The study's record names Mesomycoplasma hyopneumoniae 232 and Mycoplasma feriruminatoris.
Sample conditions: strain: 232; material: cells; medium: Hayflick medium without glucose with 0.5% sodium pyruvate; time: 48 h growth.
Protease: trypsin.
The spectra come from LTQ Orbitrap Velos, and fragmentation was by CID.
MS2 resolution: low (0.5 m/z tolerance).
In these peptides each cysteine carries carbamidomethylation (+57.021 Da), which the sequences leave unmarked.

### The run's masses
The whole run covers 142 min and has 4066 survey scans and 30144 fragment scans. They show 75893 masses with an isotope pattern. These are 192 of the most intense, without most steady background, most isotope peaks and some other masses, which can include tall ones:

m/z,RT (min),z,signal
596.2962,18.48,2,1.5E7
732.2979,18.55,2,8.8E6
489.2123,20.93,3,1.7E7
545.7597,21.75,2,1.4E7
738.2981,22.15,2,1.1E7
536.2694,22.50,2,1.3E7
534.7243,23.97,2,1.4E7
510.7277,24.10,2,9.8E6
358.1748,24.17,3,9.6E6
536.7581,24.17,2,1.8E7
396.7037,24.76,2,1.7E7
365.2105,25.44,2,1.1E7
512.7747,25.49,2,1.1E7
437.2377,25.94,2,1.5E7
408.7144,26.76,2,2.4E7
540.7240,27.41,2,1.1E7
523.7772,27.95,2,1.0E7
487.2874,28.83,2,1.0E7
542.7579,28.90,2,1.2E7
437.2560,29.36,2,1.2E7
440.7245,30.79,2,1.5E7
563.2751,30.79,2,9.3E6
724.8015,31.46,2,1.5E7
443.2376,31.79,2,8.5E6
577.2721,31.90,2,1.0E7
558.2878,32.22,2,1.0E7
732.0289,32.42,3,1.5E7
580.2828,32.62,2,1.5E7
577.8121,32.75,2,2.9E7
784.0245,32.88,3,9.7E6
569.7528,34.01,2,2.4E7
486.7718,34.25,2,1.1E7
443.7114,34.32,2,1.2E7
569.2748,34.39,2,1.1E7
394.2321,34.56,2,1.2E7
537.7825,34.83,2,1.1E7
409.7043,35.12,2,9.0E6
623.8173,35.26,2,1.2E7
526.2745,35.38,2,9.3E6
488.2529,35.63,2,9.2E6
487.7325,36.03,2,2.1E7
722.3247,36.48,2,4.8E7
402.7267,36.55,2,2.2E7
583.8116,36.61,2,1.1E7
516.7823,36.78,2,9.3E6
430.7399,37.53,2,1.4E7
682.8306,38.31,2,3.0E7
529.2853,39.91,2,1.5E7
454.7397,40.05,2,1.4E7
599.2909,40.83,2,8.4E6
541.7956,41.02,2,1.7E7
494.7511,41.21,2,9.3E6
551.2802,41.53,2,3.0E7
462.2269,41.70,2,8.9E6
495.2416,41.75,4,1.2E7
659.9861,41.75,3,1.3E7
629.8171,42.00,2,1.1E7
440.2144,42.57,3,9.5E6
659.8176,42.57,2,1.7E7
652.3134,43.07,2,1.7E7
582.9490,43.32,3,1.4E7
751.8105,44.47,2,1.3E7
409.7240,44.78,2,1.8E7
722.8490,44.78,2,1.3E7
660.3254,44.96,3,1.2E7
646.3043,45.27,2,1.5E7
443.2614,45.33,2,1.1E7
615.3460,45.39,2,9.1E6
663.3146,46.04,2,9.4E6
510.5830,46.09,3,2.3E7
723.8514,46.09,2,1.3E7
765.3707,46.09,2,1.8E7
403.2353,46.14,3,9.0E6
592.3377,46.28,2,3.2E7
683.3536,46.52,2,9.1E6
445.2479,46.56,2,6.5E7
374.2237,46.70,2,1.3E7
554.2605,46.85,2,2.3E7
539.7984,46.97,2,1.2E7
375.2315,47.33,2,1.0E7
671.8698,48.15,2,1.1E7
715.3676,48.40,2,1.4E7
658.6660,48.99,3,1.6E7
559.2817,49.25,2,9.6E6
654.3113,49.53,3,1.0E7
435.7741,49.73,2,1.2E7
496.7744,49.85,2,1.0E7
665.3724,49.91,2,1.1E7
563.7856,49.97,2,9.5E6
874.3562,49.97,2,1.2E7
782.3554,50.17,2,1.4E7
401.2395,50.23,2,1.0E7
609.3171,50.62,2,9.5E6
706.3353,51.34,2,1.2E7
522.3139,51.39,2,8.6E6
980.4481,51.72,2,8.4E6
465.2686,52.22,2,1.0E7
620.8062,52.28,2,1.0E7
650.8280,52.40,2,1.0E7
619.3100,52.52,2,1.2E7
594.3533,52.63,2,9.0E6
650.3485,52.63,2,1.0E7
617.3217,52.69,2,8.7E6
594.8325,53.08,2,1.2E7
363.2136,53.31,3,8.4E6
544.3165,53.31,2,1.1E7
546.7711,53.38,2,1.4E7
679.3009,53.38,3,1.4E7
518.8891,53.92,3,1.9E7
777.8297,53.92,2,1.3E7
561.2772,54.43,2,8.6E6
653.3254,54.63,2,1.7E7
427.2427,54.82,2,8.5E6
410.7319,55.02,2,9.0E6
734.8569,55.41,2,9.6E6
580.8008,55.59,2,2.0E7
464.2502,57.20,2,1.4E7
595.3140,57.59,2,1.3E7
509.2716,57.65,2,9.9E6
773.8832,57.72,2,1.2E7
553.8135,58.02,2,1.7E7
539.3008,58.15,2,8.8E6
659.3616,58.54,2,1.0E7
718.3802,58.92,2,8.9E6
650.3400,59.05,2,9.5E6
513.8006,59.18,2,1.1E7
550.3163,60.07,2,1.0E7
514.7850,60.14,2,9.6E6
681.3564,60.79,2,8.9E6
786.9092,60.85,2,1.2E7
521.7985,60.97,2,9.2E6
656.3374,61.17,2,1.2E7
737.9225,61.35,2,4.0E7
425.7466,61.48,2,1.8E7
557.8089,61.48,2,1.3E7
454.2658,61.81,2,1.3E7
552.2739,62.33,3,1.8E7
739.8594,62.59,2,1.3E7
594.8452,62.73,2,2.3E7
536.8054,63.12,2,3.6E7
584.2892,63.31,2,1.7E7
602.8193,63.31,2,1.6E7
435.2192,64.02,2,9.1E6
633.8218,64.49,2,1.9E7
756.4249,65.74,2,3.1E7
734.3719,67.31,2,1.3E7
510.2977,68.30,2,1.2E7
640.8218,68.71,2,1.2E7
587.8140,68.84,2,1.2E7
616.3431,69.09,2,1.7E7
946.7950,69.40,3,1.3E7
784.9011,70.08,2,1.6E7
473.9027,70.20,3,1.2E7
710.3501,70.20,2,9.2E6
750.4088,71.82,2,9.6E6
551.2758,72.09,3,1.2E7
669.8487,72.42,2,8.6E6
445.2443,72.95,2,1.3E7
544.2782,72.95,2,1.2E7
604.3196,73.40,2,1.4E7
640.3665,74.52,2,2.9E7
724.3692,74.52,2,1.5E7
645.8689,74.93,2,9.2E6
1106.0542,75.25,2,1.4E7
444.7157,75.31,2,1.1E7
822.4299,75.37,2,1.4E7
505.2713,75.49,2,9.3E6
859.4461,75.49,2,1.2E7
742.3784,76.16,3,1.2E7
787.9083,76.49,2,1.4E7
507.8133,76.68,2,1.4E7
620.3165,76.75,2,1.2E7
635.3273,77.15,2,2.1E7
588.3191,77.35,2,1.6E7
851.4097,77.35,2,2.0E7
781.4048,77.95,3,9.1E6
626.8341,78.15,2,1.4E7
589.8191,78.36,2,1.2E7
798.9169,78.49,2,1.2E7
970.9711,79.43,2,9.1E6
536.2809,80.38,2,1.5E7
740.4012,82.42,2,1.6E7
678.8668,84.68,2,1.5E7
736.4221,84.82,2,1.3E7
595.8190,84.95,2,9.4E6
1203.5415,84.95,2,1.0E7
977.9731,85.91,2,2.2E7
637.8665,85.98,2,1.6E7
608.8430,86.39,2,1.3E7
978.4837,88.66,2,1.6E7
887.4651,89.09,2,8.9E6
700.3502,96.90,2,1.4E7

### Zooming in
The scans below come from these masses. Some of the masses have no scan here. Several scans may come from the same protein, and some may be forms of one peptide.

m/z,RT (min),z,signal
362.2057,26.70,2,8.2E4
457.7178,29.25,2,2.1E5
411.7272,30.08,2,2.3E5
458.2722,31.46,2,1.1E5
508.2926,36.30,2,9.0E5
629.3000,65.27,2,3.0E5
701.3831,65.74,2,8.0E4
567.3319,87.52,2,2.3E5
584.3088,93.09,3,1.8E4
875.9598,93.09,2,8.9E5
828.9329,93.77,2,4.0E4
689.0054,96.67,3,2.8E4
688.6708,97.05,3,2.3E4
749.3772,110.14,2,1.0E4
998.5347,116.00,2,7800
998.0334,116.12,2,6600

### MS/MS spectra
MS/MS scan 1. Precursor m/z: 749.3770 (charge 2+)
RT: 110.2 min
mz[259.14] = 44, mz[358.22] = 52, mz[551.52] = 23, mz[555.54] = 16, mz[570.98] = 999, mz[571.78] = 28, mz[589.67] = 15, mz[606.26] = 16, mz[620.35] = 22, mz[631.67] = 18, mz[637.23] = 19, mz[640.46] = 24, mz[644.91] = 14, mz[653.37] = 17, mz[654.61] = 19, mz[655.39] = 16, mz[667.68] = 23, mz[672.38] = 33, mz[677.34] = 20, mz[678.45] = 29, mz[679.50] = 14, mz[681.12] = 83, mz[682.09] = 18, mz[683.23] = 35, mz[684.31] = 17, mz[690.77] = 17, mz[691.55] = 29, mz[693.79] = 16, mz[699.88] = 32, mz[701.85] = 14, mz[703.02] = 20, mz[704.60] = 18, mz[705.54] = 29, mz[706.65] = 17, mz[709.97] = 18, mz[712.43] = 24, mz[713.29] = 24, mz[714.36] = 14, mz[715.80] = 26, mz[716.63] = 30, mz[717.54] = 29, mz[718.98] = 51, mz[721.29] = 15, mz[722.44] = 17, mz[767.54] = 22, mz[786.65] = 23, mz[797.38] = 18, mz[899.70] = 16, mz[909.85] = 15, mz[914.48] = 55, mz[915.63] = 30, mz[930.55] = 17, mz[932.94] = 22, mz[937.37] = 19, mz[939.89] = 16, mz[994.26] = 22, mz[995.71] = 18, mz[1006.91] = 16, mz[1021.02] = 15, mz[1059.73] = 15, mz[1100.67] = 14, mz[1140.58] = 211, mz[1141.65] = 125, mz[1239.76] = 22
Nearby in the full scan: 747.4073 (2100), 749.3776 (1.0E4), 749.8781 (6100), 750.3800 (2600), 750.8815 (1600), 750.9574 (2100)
Assignment: no peptide assigned

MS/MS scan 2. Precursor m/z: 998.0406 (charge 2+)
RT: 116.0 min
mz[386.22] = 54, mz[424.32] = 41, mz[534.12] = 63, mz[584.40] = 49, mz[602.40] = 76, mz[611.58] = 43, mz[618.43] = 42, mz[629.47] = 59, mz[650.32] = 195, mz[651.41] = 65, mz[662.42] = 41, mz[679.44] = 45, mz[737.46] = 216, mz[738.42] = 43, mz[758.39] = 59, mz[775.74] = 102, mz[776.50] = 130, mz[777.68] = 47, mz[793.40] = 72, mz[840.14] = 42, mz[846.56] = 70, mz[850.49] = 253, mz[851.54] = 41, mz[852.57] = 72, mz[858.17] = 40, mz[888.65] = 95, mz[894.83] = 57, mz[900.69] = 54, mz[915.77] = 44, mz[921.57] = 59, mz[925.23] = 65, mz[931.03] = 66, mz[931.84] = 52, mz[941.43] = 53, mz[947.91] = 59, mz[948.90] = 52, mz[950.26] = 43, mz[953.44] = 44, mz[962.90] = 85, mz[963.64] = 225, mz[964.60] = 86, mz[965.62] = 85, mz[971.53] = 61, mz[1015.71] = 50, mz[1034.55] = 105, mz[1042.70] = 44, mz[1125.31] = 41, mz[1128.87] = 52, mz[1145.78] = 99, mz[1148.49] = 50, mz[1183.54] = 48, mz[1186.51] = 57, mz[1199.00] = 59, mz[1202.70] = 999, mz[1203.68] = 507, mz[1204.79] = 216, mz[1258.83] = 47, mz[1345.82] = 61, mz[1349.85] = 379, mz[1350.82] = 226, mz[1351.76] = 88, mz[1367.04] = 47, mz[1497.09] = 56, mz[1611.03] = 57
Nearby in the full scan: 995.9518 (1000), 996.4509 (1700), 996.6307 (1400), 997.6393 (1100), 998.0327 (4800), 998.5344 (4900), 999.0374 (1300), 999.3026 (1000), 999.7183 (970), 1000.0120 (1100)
Assignment: IGLTNFFPAAILSPENYK (prob. 0.90)
Source protein: Cytosine-specific methyltransferase (mhp633, Q5ZZS4, Mesomycoplasma hyopneumoniae)
Matched peaks:
424.32	y3+
650.32	y5+
737.46	y6+
850.49	y7+
963.64	y8+
1034.55	y9+
1202.70	y11+
1349.85	y12+
1611.03	y14+
793.40	b7+
1145.78	b11+
1258.83	b12+
1345.82	b13+
629.47	b6-NH3+
776.50	b7-NH3+
1015.71	b10-NH3+
618.43	a6+
651.41	y5+ M+1
738.42	y6+ M+1
777.68	b7-NH3+ M+1
851.54	y7+ M+1
964.60	y8+ M+1
1203.68	y11+ M+1
1350.82	y12+ M+1

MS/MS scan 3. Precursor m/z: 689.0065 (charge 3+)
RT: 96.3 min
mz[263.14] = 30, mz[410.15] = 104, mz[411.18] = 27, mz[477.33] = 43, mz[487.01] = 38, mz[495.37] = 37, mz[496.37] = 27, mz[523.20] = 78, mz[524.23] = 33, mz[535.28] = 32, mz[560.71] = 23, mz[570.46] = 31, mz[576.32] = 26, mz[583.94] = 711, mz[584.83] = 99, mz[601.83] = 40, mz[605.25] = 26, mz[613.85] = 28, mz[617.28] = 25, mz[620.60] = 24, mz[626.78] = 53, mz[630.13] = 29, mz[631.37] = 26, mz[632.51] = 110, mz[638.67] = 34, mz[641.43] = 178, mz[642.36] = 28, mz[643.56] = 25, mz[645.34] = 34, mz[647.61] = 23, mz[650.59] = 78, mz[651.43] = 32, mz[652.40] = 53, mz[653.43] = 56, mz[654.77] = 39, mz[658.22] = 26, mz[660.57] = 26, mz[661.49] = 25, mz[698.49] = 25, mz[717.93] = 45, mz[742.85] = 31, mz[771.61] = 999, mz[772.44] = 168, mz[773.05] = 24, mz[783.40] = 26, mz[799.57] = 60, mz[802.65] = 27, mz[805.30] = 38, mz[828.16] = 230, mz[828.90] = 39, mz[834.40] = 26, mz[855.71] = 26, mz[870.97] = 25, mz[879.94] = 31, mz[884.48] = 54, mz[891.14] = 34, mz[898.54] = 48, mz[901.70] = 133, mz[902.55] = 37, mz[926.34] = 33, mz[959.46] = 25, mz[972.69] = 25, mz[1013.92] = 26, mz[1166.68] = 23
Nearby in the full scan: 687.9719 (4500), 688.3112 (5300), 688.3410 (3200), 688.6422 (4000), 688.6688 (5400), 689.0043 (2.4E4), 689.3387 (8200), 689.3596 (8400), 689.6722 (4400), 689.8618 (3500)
Assignment: FDFIFLDPPHSEEEITK at M+1 (prob. 0.99)
Source protein: 16S rRNA (Guanine(966)-N(2))-methyltransferase RsmD (mhp228, Q601H4, Mesomycoplasma hyopneumoniae)
Matched peaks:
535.28	y9++
1166.68	y10+
583.94	y10++
641.43	y11++
771.61	y13++
828.16	y14++
901.70	y15++
263.14	b2+
410.15	b3+
523.20	b4+
783.40	b6+
898.54	b7+
632.51	y11-H2O++
411.18	b3+ M+1
524.23	b4+ M+1

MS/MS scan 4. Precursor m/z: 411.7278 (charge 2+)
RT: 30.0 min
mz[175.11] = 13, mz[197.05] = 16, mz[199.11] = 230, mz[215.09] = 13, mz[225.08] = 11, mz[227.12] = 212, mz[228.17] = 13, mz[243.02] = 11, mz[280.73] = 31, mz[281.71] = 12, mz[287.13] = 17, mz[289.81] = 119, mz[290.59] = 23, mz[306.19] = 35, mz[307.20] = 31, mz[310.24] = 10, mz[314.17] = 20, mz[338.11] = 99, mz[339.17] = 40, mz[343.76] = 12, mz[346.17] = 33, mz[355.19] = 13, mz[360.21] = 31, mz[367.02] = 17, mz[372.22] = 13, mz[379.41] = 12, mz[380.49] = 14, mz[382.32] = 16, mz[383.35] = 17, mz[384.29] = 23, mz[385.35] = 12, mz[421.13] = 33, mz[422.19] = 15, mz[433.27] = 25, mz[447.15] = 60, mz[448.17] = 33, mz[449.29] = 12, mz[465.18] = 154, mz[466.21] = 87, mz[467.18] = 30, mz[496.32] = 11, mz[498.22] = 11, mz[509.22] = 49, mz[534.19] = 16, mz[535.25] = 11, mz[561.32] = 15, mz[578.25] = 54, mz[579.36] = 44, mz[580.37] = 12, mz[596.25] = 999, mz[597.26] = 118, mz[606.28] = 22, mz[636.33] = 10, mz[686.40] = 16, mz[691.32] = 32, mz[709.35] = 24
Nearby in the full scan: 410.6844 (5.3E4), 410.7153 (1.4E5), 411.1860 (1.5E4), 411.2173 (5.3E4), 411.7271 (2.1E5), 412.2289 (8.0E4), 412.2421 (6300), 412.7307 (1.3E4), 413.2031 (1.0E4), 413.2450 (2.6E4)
Assignment: IISGNYR (prob. 0.95)
Source protein: 16S rRNA (Guanine(966)-N(2))-methyltransferase RsmD (mhp228, Q601H4, Mesomycoplasma hyopneumoniae)
Matched peaks:
338.11	y2+
509.22	y4+
596.25	y5+
709.35	y6+
227.12	b2+
578.25	y5-H2O+
289.81	y5-H2O++
691.32	y6-H2O+
199.11	a2+
597.26	y5+ M+1

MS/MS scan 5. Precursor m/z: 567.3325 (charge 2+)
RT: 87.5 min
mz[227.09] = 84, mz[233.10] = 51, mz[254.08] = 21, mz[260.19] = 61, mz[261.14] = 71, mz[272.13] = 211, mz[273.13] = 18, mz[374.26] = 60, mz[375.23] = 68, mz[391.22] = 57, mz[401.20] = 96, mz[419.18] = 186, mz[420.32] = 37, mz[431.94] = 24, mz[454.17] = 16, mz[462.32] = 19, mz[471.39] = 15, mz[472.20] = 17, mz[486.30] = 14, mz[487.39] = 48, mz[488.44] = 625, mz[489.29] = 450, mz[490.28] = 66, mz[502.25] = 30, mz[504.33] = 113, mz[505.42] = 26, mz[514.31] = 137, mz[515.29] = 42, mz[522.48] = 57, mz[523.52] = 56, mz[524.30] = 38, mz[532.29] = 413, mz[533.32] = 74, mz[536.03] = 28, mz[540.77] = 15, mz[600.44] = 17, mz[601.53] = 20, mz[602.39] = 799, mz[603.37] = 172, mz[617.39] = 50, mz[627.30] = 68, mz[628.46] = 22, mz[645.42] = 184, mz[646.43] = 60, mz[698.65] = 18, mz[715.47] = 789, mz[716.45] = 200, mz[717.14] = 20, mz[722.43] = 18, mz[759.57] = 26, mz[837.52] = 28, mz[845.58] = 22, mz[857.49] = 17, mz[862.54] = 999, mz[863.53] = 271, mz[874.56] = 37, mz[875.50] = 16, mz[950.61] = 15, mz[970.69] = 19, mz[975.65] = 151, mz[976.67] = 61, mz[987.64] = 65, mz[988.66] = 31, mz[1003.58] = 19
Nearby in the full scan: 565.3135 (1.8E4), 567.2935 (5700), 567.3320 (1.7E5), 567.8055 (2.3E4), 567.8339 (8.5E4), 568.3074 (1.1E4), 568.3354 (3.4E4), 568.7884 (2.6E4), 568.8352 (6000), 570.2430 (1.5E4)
Assignment: SAIFLINDLK (prob. 0.99)
Source protein: 16S rRNA (Guanine(966)-N(2))-methyltransferase RsmD (mhp228, Q601H4, Mesomycoplasma hyopneumoniae)
Matched peaks:
260.19	y2+
375.23	y3+
489.29	y4+
602.39	y5+
715.47	y6+
862.54	y7+
431.94	y7++
975.65	y8+
488.44	y8++
272.13	b3+
419.18	b4+
532.29	b5+
645.42	b6+
759.57	b7+
874.56	b8+
987.64	b9+
845.58	y7-NH3+
254.08	b3-H2O+
401.20	b4-H2O+
514.31	b5-H2O+
391.22	a4+
504.33	a5+
617.39	a6+
420.32	b4+ M+1
490.28	y4+ M+1
515.29	b5-H2O+ M+1
533.32	b5+ M+1
603.37	y5+ M+1
646.43	b6+ M+1
716.45	y6+ M+1
863.53	y7+ M+1
875.50	b8+ M+1
976.67	y8+ M+1
988.66	b9+ M+1

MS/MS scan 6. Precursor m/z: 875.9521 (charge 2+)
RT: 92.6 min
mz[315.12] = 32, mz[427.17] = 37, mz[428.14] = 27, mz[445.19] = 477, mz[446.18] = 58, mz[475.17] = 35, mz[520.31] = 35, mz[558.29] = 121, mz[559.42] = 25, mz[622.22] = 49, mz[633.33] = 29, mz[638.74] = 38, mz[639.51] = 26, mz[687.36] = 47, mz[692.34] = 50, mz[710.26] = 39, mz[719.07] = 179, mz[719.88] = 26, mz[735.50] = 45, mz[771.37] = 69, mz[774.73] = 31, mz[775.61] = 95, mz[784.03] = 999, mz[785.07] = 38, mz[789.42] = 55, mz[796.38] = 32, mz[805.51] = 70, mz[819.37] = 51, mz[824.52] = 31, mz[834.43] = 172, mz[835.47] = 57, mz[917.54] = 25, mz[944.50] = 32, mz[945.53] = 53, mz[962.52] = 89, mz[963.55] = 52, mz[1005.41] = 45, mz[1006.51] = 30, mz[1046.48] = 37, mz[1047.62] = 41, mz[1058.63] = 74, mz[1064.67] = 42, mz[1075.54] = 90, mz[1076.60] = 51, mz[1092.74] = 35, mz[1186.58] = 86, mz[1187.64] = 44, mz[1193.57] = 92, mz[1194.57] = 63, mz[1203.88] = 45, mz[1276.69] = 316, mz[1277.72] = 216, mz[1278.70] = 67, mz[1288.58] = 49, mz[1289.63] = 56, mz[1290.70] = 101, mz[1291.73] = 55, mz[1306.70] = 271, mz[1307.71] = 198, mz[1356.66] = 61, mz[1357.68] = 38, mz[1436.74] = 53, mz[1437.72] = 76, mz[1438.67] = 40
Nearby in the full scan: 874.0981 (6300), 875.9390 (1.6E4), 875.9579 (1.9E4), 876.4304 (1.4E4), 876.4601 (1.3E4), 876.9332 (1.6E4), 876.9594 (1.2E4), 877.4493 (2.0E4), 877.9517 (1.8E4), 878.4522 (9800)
Assignment: EAIFSQLQFEIPNSK (prob. 0.99)
Source protein: 16S rRNA (Guanine(966)-N(2))-methyltransferase RsmD (mhp228, Q601H4, Mesomycoplasma hyopneumoniae)
Matched peaks:
445.19	y4+
558.29	y5+
687.36	y6+
834.43	y7+
962.52	y8+
1075.54	y9+
1290.70	y11+
1437.72	y12+
789.42	b7+
917.54	b8+
1064.67	b9+
1193.57	b10+
1306.70	b11+
427.17	y4-H2O+
944.50	y8-H2O+
945.53	y8-NH3+
1058.63	y9-NH3+
1186.58	y10-NH3+
771.37	b7-H2O+
1046.48	b9-H2O+
1288.58	b11-H2O+
1289.63	b11-NH3+
520.31	a5+
446.18	y4+ M+1
559.42	y5+ M+1
835.47	y7+ M+1
963.55	y8+ M+1
1076.60	y9+ M+1
1187.64	y10-NH3+ M+1
1194.57	b10+ M+1
1291.73	y11+ M+1
1307.71	b11+ M+1
1438.67	y12+ M+1

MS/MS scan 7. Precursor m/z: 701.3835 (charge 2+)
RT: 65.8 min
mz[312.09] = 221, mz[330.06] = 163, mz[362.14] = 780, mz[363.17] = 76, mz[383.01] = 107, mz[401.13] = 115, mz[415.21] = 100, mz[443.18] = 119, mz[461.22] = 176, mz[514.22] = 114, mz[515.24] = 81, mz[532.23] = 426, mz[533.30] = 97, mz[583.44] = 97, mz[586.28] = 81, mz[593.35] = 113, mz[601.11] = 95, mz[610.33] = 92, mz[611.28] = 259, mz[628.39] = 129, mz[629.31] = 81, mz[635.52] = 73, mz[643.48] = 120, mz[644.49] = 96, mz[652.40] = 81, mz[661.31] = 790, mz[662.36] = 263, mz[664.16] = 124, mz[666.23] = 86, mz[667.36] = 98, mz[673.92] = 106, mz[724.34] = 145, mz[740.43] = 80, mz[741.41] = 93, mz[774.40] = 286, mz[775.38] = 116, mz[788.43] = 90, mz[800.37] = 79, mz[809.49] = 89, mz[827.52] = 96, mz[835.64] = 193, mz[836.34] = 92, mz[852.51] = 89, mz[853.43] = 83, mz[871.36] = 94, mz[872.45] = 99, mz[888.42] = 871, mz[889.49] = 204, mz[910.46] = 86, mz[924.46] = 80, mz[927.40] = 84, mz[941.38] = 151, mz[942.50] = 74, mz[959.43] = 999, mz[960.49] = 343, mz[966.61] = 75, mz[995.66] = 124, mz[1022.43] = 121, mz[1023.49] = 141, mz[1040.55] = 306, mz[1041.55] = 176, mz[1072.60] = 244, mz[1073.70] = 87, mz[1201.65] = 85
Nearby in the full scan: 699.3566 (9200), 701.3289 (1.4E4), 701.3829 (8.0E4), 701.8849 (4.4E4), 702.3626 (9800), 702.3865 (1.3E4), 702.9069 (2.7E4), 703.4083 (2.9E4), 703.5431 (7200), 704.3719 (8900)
Assignment: ISEIANLEAVSQK (prob. 0.99)
Source protein: Cytosine-specific methyltransferase (mhp633, Q5ZZS4, Mesomycoplasma hyopneumoniae)
Matched peaks:
362.14	y3+
461.22	y4+
532.23	y5+
661.31	y6+
774.40	y7+
888.42	y8+
959.43	y9+
1072.60	y10+
1201.65	y11+
330.06	b3+
443.18	b4+
514.22	b5+
628.39	b6+
741.41	b7+
941.38	b9+
1040.55	b10+
871.36	y8-NH3+
312.09	b3-H2O+
610.33	b6-H2O+
611.28	b6-NH3+
724.34	b7-NH3+
924.46	b9-NH3+
1022.43	b10-H2O+
1023.49	b10-NH3+
415.21	a4+
363.17	y3+ M+1
533.30	y5+ M+1
662.36	y6+ M+1
775.38	y7+ M+1
889.49	y8+ M+1
960.49	y9+ M+1
1041.55	b10+ M+1
1073.70	y10+ M+1

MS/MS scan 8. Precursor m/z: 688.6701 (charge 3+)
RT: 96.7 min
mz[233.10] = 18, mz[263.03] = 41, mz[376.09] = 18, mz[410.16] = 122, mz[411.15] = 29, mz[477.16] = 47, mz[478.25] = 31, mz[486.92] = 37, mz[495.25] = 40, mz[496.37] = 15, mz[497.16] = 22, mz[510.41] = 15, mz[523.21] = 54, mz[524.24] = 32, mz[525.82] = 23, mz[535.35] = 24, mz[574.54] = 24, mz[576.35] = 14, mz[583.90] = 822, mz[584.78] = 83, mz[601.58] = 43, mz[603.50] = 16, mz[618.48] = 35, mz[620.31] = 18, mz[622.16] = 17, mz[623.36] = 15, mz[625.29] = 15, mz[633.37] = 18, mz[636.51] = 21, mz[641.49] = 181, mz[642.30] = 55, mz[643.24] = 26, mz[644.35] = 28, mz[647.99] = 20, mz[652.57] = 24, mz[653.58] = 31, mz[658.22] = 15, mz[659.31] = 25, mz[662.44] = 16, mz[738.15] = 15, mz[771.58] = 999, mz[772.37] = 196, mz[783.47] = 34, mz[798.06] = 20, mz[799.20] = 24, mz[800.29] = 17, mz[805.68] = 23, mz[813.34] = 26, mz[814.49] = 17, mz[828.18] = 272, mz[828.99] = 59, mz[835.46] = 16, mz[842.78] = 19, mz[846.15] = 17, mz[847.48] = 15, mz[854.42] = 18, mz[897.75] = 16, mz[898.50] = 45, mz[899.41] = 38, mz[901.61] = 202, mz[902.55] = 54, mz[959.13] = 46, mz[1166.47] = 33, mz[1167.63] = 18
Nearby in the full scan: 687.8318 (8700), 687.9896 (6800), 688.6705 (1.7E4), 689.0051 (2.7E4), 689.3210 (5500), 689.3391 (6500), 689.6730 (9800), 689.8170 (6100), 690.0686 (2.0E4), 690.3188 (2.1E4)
Assignment: FDFIFLDPPHSEEEITK (prob. 0.99)
Source protein: 16S rRNA (Guanine(966)-N(2))-methyltransferase RsmD (mhp228, Q601H4, Mesomycoplasma hyopneumoniae)
Matched peaks:
486.92	y8++
535.35	y9++
1166.47	y10+
583.90	y10++
641.49	y11++
771.58	y13++
828.18	y14++
901.61	y15++
959.13	y16++
263.03	b2+
410.16	b3+
523.21	b4+
783.47	b6+
898.50	b7+
495.25	a4+
411.15	b3+ M+1
1167.63	y10+ M+1

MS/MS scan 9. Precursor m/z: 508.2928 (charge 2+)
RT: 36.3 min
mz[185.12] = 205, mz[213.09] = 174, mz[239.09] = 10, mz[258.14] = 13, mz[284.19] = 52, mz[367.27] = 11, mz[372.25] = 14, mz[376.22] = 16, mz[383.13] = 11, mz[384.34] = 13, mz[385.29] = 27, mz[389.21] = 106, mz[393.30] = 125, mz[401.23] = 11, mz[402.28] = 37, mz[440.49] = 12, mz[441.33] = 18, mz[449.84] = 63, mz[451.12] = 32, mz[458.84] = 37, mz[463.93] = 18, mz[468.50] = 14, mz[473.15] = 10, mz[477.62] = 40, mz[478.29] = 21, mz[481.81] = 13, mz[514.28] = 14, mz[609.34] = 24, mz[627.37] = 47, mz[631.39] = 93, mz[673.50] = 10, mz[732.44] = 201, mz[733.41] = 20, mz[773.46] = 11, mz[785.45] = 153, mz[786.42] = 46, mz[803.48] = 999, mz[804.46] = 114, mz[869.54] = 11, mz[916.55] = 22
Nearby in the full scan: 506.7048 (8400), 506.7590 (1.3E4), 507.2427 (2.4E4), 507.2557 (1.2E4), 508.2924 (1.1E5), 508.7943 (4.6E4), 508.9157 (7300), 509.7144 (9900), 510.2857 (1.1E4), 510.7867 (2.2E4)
Assignment: VIATELNQK (prob. 0.99)
Source protein: 16S rRNA (Guanine(966)-N(2))-methyltransferase RsmD (mhp228, Q601H4, Mesomycoplasma hyopneumoniae)
Matched peaks:
389.21	y3+
631.39	y5+
732.44	y6+
803.48	y7+
402.28	y7++
916.55	y8+
458.84	y8++
213.09	b2+
284.19	b3+
385.29	b4+
514.28	b5+
627.37	b6+
869.54	b8+
785.45	y7-H2O+
393.30	y7-H2O++
449.84	y8-H2O++
609.34	b6-H2O+
185.12	a2+
733.41	y6+ M+1
804.46	y7+ M+1

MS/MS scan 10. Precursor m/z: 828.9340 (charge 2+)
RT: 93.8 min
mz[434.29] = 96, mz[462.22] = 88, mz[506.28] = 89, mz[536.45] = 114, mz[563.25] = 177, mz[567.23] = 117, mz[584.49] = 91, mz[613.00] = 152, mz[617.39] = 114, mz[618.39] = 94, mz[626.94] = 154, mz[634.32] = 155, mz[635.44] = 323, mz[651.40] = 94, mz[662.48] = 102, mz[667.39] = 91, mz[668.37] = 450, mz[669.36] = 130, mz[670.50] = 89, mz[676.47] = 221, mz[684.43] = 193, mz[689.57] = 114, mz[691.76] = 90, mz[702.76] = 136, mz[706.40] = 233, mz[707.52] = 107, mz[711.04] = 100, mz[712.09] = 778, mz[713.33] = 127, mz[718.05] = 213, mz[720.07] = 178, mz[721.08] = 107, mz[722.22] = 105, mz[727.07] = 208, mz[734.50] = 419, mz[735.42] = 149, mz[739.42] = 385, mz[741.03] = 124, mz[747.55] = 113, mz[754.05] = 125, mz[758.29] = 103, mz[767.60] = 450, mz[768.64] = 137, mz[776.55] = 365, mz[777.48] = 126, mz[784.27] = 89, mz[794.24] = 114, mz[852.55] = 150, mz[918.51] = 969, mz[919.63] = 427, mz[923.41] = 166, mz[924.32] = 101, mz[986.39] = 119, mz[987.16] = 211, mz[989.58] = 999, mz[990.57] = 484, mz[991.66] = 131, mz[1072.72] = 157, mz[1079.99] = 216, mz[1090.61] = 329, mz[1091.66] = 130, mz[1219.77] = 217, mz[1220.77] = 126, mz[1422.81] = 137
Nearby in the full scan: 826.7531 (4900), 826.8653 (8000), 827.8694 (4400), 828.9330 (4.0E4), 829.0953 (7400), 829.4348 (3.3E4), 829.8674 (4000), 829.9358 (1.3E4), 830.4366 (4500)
Assignment: VVHAVEVALATFNAES (prob. 0.99)
Matched peaks:
567.23	y5+
668.37	y6+
739.42	y7+
852.55	y8+
923.41	y9+
506.28	b5+
635.44	b6+
734.50	b7+
918.51	b9+
989.58	b10+
1090.61	b11+
1422.81	b14+
712.09	b14++
776.55	b15++
617.39	b6-H2O+
1072.72	b11-H2O+
1219.77	b12-H2O+
706.40	a7+
669.36	y6+ M+1
735.42	b7+ M+1
919.63	b9+ M+1
924.32	y9+ M+1
990.57	b10+ M+1
1091.66	b11+ M+1
1220.77	b12-H2O+ M+1

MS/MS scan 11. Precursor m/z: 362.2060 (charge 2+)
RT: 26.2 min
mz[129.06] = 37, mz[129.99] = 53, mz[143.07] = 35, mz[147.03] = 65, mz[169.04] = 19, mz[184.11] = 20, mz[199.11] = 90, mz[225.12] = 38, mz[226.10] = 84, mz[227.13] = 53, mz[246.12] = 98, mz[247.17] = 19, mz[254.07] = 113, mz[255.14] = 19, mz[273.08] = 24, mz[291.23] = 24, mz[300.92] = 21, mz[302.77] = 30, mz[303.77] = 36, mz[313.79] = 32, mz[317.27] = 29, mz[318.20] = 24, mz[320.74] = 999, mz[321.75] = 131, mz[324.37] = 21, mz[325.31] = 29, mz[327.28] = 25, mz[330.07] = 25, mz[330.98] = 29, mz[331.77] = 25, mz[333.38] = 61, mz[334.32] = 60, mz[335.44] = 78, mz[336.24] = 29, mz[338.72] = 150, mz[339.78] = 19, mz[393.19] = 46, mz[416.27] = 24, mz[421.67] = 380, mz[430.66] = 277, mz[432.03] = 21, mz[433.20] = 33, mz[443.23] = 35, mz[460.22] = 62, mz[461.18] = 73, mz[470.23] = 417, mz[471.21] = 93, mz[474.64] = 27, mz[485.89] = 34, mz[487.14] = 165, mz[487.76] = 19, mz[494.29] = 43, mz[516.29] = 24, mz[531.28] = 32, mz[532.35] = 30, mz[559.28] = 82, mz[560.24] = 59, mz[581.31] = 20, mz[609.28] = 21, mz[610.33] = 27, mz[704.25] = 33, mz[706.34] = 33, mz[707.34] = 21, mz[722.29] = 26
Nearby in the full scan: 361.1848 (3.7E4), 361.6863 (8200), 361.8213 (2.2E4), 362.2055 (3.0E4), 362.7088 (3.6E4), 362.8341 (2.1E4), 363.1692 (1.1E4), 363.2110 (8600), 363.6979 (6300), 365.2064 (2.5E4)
Assignment: no reliable match

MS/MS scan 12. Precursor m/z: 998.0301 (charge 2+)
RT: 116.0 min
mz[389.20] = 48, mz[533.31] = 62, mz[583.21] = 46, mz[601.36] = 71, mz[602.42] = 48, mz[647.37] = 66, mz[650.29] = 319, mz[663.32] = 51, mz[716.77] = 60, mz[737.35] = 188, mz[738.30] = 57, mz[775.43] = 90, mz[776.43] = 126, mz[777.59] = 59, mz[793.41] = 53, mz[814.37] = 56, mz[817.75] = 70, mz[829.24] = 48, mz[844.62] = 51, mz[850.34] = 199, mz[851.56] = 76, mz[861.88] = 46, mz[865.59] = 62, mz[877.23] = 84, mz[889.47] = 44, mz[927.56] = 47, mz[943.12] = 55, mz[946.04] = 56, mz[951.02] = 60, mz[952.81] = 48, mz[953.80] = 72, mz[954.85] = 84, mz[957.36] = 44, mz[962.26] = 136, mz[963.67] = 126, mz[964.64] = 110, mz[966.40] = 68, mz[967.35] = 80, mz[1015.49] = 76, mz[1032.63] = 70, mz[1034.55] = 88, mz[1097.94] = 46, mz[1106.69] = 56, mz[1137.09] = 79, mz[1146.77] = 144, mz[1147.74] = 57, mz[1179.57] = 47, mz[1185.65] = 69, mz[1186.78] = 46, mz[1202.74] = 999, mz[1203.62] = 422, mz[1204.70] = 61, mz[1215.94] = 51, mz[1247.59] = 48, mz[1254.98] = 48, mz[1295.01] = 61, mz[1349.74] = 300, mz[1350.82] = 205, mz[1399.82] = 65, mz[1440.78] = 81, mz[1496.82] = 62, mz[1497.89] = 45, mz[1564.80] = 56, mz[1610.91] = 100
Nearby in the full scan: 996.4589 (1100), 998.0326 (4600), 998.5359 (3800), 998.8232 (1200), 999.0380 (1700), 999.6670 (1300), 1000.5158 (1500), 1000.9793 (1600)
The same precursor as scan 2 and at about the same time. Recurring here: that scan's y5+, y6+, y7+, y8+, y9+, y11+, y12+ and y14+.
Assignment: IGLTNFFPAAILSPENYK (prob. 0.99)
Source protein: Cytosine-specific methyltransferase (mhp633, Q5ZZS4, Mesomycoplasma hyopneumoniae)
Matched peaks:
650.29	y5+
737.35	y6+
850.34	y7+
963.67	y8+
1034.55	y9+
1202.74	y11+
1349.74	y12+
1496.82	y13+
1610.91	y14+
793.41	b7+
1032.63	b10+
1185.65	y11-NH3+
775.43	b7-H2O+
776.43	b7-NH3+
1015.49	b10-NH3+
738.30	y6+ M+1
777.59	b7-NH3+ M+1
1186.78	y11-NH3+ M+1
1203.62	y11+ M+1
1350.82	y12+ M+1
1497.89	y13+ M+1

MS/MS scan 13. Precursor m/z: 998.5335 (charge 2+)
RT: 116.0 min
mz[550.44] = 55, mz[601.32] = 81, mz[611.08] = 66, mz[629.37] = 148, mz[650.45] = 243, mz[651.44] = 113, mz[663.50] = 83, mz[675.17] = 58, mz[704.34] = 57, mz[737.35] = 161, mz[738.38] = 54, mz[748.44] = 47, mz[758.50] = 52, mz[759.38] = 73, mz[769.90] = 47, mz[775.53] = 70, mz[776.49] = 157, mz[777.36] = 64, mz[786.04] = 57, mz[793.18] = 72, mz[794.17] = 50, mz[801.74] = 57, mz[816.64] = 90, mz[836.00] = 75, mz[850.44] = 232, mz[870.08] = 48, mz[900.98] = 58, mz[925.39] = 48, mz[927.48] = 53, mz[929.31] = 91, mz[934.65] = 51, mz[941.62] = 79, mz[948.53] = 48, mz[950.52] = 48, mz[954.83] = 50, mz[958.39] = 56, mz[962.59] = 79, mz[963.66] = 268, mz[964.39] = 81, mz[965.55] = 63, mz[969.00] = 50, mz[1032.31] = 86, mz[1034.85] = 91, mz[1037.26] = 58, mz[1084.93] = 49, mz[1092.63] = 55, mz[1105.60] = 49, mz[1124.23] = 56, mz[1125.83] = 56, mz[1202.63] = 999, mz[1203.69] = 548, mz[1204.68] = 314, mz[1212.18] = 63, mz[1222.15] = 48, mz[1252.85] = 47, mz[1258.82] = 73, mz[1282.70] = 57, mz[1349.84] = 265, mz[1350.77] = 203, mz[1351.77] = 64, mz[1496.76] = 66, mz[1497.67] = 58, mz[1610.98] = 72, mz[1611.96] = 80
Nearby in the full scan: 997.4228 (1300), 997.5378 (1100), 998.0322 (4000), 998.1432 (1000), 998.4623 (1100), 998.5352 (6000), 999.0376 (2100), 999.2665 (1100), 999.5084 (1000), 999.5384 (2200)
Assignment: IGLTNFFPAAILSPENYK at M+1 (prob. 0.98)
Source protein: Cytosine-specific methyltransferase (mhp633, Q5ZZS4, Mesomycoplasma hyopneumoniae)
Matched peaks:
650.45	y5+
737.35	y6+
850.44	y7+
963.66	y8+
1034.85	y9+
1105.60	y10+
1202.63	y11+
1349.84	y12+
1496.76	y13+
1610.98	y14+
941.62	y17++
1258.82	b12+
629.37	b6-NH3+
775.53	b7-H2O+
776.49	b7-NH3+
651.44	y5+ M+1
738.38	y6+ M+1
777.36	b7-NH3+ M+1
1203.69	y11+ M+1
1350.77	y12+ M+1
1497.67	y13+ M+1
1611.96	y14+ M+1

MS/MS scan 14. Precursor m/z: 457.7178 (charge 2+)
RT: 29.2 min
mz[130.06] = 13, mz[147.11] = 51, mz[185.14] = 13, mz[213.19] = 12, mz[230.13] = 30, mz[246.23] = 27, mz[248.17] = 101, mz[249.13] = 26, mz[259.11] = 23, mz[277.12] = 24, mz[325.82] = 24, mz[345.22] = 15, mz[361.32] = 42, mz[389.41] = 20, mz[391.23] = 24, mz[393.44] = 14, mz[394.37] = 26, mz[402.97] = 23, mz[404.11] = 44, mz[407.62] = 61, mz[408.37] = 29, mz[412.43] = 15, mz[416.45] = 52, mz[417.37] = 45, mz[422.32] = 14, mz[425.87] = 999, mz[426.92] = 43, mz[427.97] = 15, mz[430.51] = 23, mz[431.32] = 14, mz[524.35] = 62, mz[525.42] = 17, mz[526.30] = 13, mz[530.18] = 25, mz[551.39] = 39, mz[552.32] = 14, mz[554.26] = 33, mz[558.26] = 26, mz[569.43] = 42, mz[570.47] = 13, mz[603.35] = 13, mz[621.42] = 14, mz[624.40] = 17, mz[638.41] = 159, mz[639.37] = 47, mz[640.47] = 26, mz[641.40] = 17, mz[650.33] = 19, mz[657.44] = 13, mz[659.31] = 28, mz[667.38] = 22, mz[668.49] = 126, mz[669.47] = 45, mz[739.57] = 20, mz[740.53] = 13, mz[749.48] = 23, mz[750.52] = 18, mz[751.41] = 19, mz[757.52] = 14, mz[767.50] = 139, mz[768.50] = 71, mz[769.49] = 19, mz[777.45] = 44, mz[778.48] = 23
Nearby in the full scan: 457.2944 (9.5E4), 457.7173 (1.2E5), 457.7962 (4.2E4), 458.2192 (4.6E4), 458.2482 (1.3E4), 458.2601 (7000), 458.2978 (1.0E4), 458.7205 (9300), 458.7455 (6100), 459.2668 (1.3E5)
Assignment: M[Oxidation]ENYITK (prob. 0.99)
Source protein: Large ribosomal subunit protein bL33 (rpmG, Q5ZZM8, Mesomycoplasma hyopneumoniae)
Matched peaks:
147.11	y1+
248.17	y2+
361.32	y3+
524.35	y4+
638.41	y5+
767.50	y6+
277.12	b2+
391.23	b3+
554.26	b4+
667.38	b5+
230.13	y2-H2O+
749.48	y6-H2O+
259.11	b2-H2O+
525.42	y4+ M+1

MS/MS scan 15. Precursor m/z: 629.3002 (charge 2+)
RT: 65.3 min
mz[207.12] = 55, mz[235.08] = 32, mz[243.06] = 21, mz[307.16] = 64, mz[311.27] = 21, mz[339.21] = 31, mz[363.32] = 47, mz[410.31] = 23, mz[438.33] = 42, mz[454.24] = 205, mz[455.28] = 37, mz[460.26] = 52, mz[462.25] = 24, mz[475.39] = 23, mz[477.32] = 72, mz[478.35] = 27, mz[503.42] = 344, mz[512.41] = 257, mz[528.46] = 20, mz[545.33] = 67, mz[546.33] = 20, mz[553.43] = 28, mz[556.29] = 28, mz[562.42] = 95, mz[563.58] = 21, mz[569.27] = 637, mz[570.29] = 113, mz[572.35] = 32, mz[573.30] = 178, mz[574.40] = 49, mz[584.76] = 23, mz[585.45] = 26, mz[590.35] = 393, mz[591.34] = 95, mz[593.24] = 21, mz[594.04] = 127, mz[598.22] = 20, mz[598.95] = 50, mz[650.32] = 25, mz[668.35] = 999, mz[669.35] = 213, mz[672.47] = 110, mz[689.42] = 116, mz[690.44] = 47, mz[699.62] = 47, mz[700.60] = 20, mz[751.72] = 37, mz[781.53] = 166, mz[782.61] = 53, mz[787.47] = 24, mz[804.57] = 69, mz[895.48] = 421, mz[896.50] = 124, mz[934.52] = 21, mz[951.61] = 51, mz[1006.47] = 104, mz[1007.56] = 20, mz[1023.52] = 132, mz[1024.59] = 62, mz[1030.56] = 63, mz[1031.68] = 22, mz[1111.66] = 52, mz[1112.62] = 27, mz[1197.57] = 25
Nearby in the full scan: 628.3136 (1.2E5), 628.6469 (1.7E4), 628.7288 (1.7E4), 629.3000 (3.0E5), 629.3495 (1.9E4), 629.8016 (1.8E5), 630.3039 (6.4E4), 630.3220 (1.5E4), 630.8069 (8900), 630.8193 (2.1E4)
Assignment: AYQNIVDFCK (prob. 0.99)
Source protein: 16S rRNA (Guanine(966)-N(2))-methyltransferase RsmD (mhp228, Q601H4, Mesomycoplasma hyopneumoniae)
Matched peaks:
307.16	y2+
454.24	y3+
569.27	y4+
668.35	y5+
781.53	y6+
895.48	y7+
1023.52	y8+
512.41	y8++
594.04	y9++
235.08	b2+
363.32	b3+
477.32	b4+
590.35	b5+
689.42	b6+
804.57	b7+
951.61	b8+
1111.66	b9+
650.32	y5-H2O+
1006.47	y8-NH3+
503.42	y8-H2O++
460.26	b4-NH3+
572.35	b5-H2O+
573.30	b5-NH3+
672.47	b6-NH3+
787.47	b7-NH3+
934.52	b8-NH3+
207.12	a2+
562.42	a5+
455.28	y3+ M+1
478.35	b4+ M+1
570.29	y4+ M+1
574.40	b5-NH3+ M+1
591.34	b5+ M+1
669.35	y5+ M+1
690.44	b6+ M+1
782.61	y6+ M+1
896.50	y7+ M+1
1007.56	y8-NH3+ M+1
1024.59	y8+ M+1
1112.62	b9+ M+1

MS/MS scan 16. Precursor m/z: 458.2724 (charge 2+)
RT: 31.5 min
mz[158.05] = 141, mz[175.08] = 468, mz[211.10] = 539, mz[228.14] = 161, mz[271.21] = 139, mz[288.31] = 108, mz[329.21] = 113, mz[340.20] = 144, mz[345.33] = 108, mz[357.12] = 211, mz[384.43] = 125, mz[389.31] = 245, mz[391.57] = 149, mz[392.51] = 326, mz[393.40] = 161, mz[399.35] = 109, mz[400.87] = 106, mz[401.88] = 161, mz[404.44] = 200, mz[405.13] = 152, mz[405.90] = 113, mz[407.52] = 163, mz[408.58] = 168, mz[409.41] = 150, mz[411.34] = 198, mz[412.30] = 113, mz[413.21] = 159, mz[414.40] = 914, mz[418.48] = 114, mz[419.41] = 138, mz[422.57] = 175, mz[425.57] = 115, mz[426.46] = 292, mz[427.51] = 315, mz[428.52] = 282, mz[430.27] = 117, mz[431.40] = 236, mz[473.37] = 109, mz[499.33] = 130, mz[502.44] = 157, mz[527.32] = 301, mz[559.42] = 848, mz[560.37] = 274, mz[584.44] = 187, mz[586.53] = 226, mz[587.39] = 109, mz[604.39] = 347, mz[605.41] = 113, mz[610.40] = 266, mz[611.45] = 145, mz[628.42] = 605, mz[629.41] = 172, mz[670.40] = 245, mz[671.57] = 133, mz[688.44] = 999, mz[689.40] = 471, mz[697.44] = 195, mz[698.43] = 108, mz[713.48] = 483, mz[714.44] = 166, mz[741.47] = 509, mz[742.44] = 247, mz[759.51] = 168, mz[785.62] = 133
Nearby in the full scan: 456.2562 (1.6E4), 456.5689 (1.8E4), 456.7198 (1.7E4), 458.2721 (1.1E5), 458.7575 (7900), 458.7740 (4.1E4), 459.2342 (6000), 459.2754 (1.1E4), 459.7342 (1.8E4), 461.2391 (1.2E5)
Assignment: AREGLTLR (prob. 0.99)
Source protein: Large ribosomal subunit protein bL33 (rpmG, Q5ZZM8, Mesomycoplasma hyopneumoniae)
Matched peaks:
175.08	y1+
288.31	y2+
389.31	y3+
502.44	y4+
559.42	y5+
688.44	y6+
228.14	b2+
357.12	b3+
527.32	b5+
628.42	b6+
741.47	b7+
670.40	y6-H2O+
211.10	b2-NH3+
340.20	b3-NH3+
610.40	b6-H2O+
329.21	a3+
271.21	y2-NH3+ or y5-H2O++
560.37	y5+ M+1
629.41	b6+ M+1
671.57	y6-H2O+ M+1
689.40	y6+ M+1
742.44	b7+ M+1

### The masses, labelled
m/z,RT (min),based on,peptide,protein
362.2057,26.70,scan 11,not assigned,-
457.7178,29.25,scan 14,M[Oxidation]ENYITK,rpmG
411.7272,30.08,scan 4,IISGNYR,mhp228
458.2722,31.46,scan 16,AREGLTLR,rpmG
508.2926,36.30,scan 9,VIATELNQK,mhp228
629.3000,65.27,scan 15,AYQNIVDFCK,mhp228
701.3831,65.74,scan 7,ISEIANLEAVSQK,mhp633
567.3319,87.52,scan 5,SAIFLINDLK,mhp228
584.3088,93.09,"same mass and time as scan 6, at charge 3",EAIFSQLQFEIPNSK,mhp228
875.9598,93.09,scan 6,EAIFSQLQFEIPNSK,mhp228
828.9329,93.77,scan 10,VVHAVEVALATFNAES,-
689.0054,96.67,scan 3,FDFIFLDPPHSEEEITK at M+1,mhp228
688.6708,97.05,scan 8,FDFIFLDPPHSEEEITK,mhp228
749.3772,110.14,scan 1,not assigned,-
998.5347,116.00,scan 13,IGLTNFFPAAILSPENYK at M+1,mhp633
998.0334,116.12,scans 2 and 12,IGLTNFFPAAILSPENYK,mhp633

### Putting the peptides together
- Scans 2, 7, 12 and 13: 2 peptides of Cytosine-specific methyltransferase (mhp633, Q5ZZS4, Mesomycoplasma hyopneumoniae). These scans cover residues 6-18 and 266-283 of its 416 residues.
- Scans 3, 4, 5, 6, 8, 9 and 15: 6 peptides of 16S rRNA (Guanine(966)-N(2))-methyltransferase RsmD (mhp228, Q601H4, Mesomycoplasma hyopneumoniae). These scans cover residues 4-10, 31-45, 68-86, 99-108 and 112-128 of its 186 residues.
- Scans 14 and 16: 2 peptides of Large ribosomal subunit protein bL33 (rpmG, Q5ZZM8, Mesomycoplasma hyopneumoniae). These scans cover residues 2-9 and 15-21 of its 50 residues.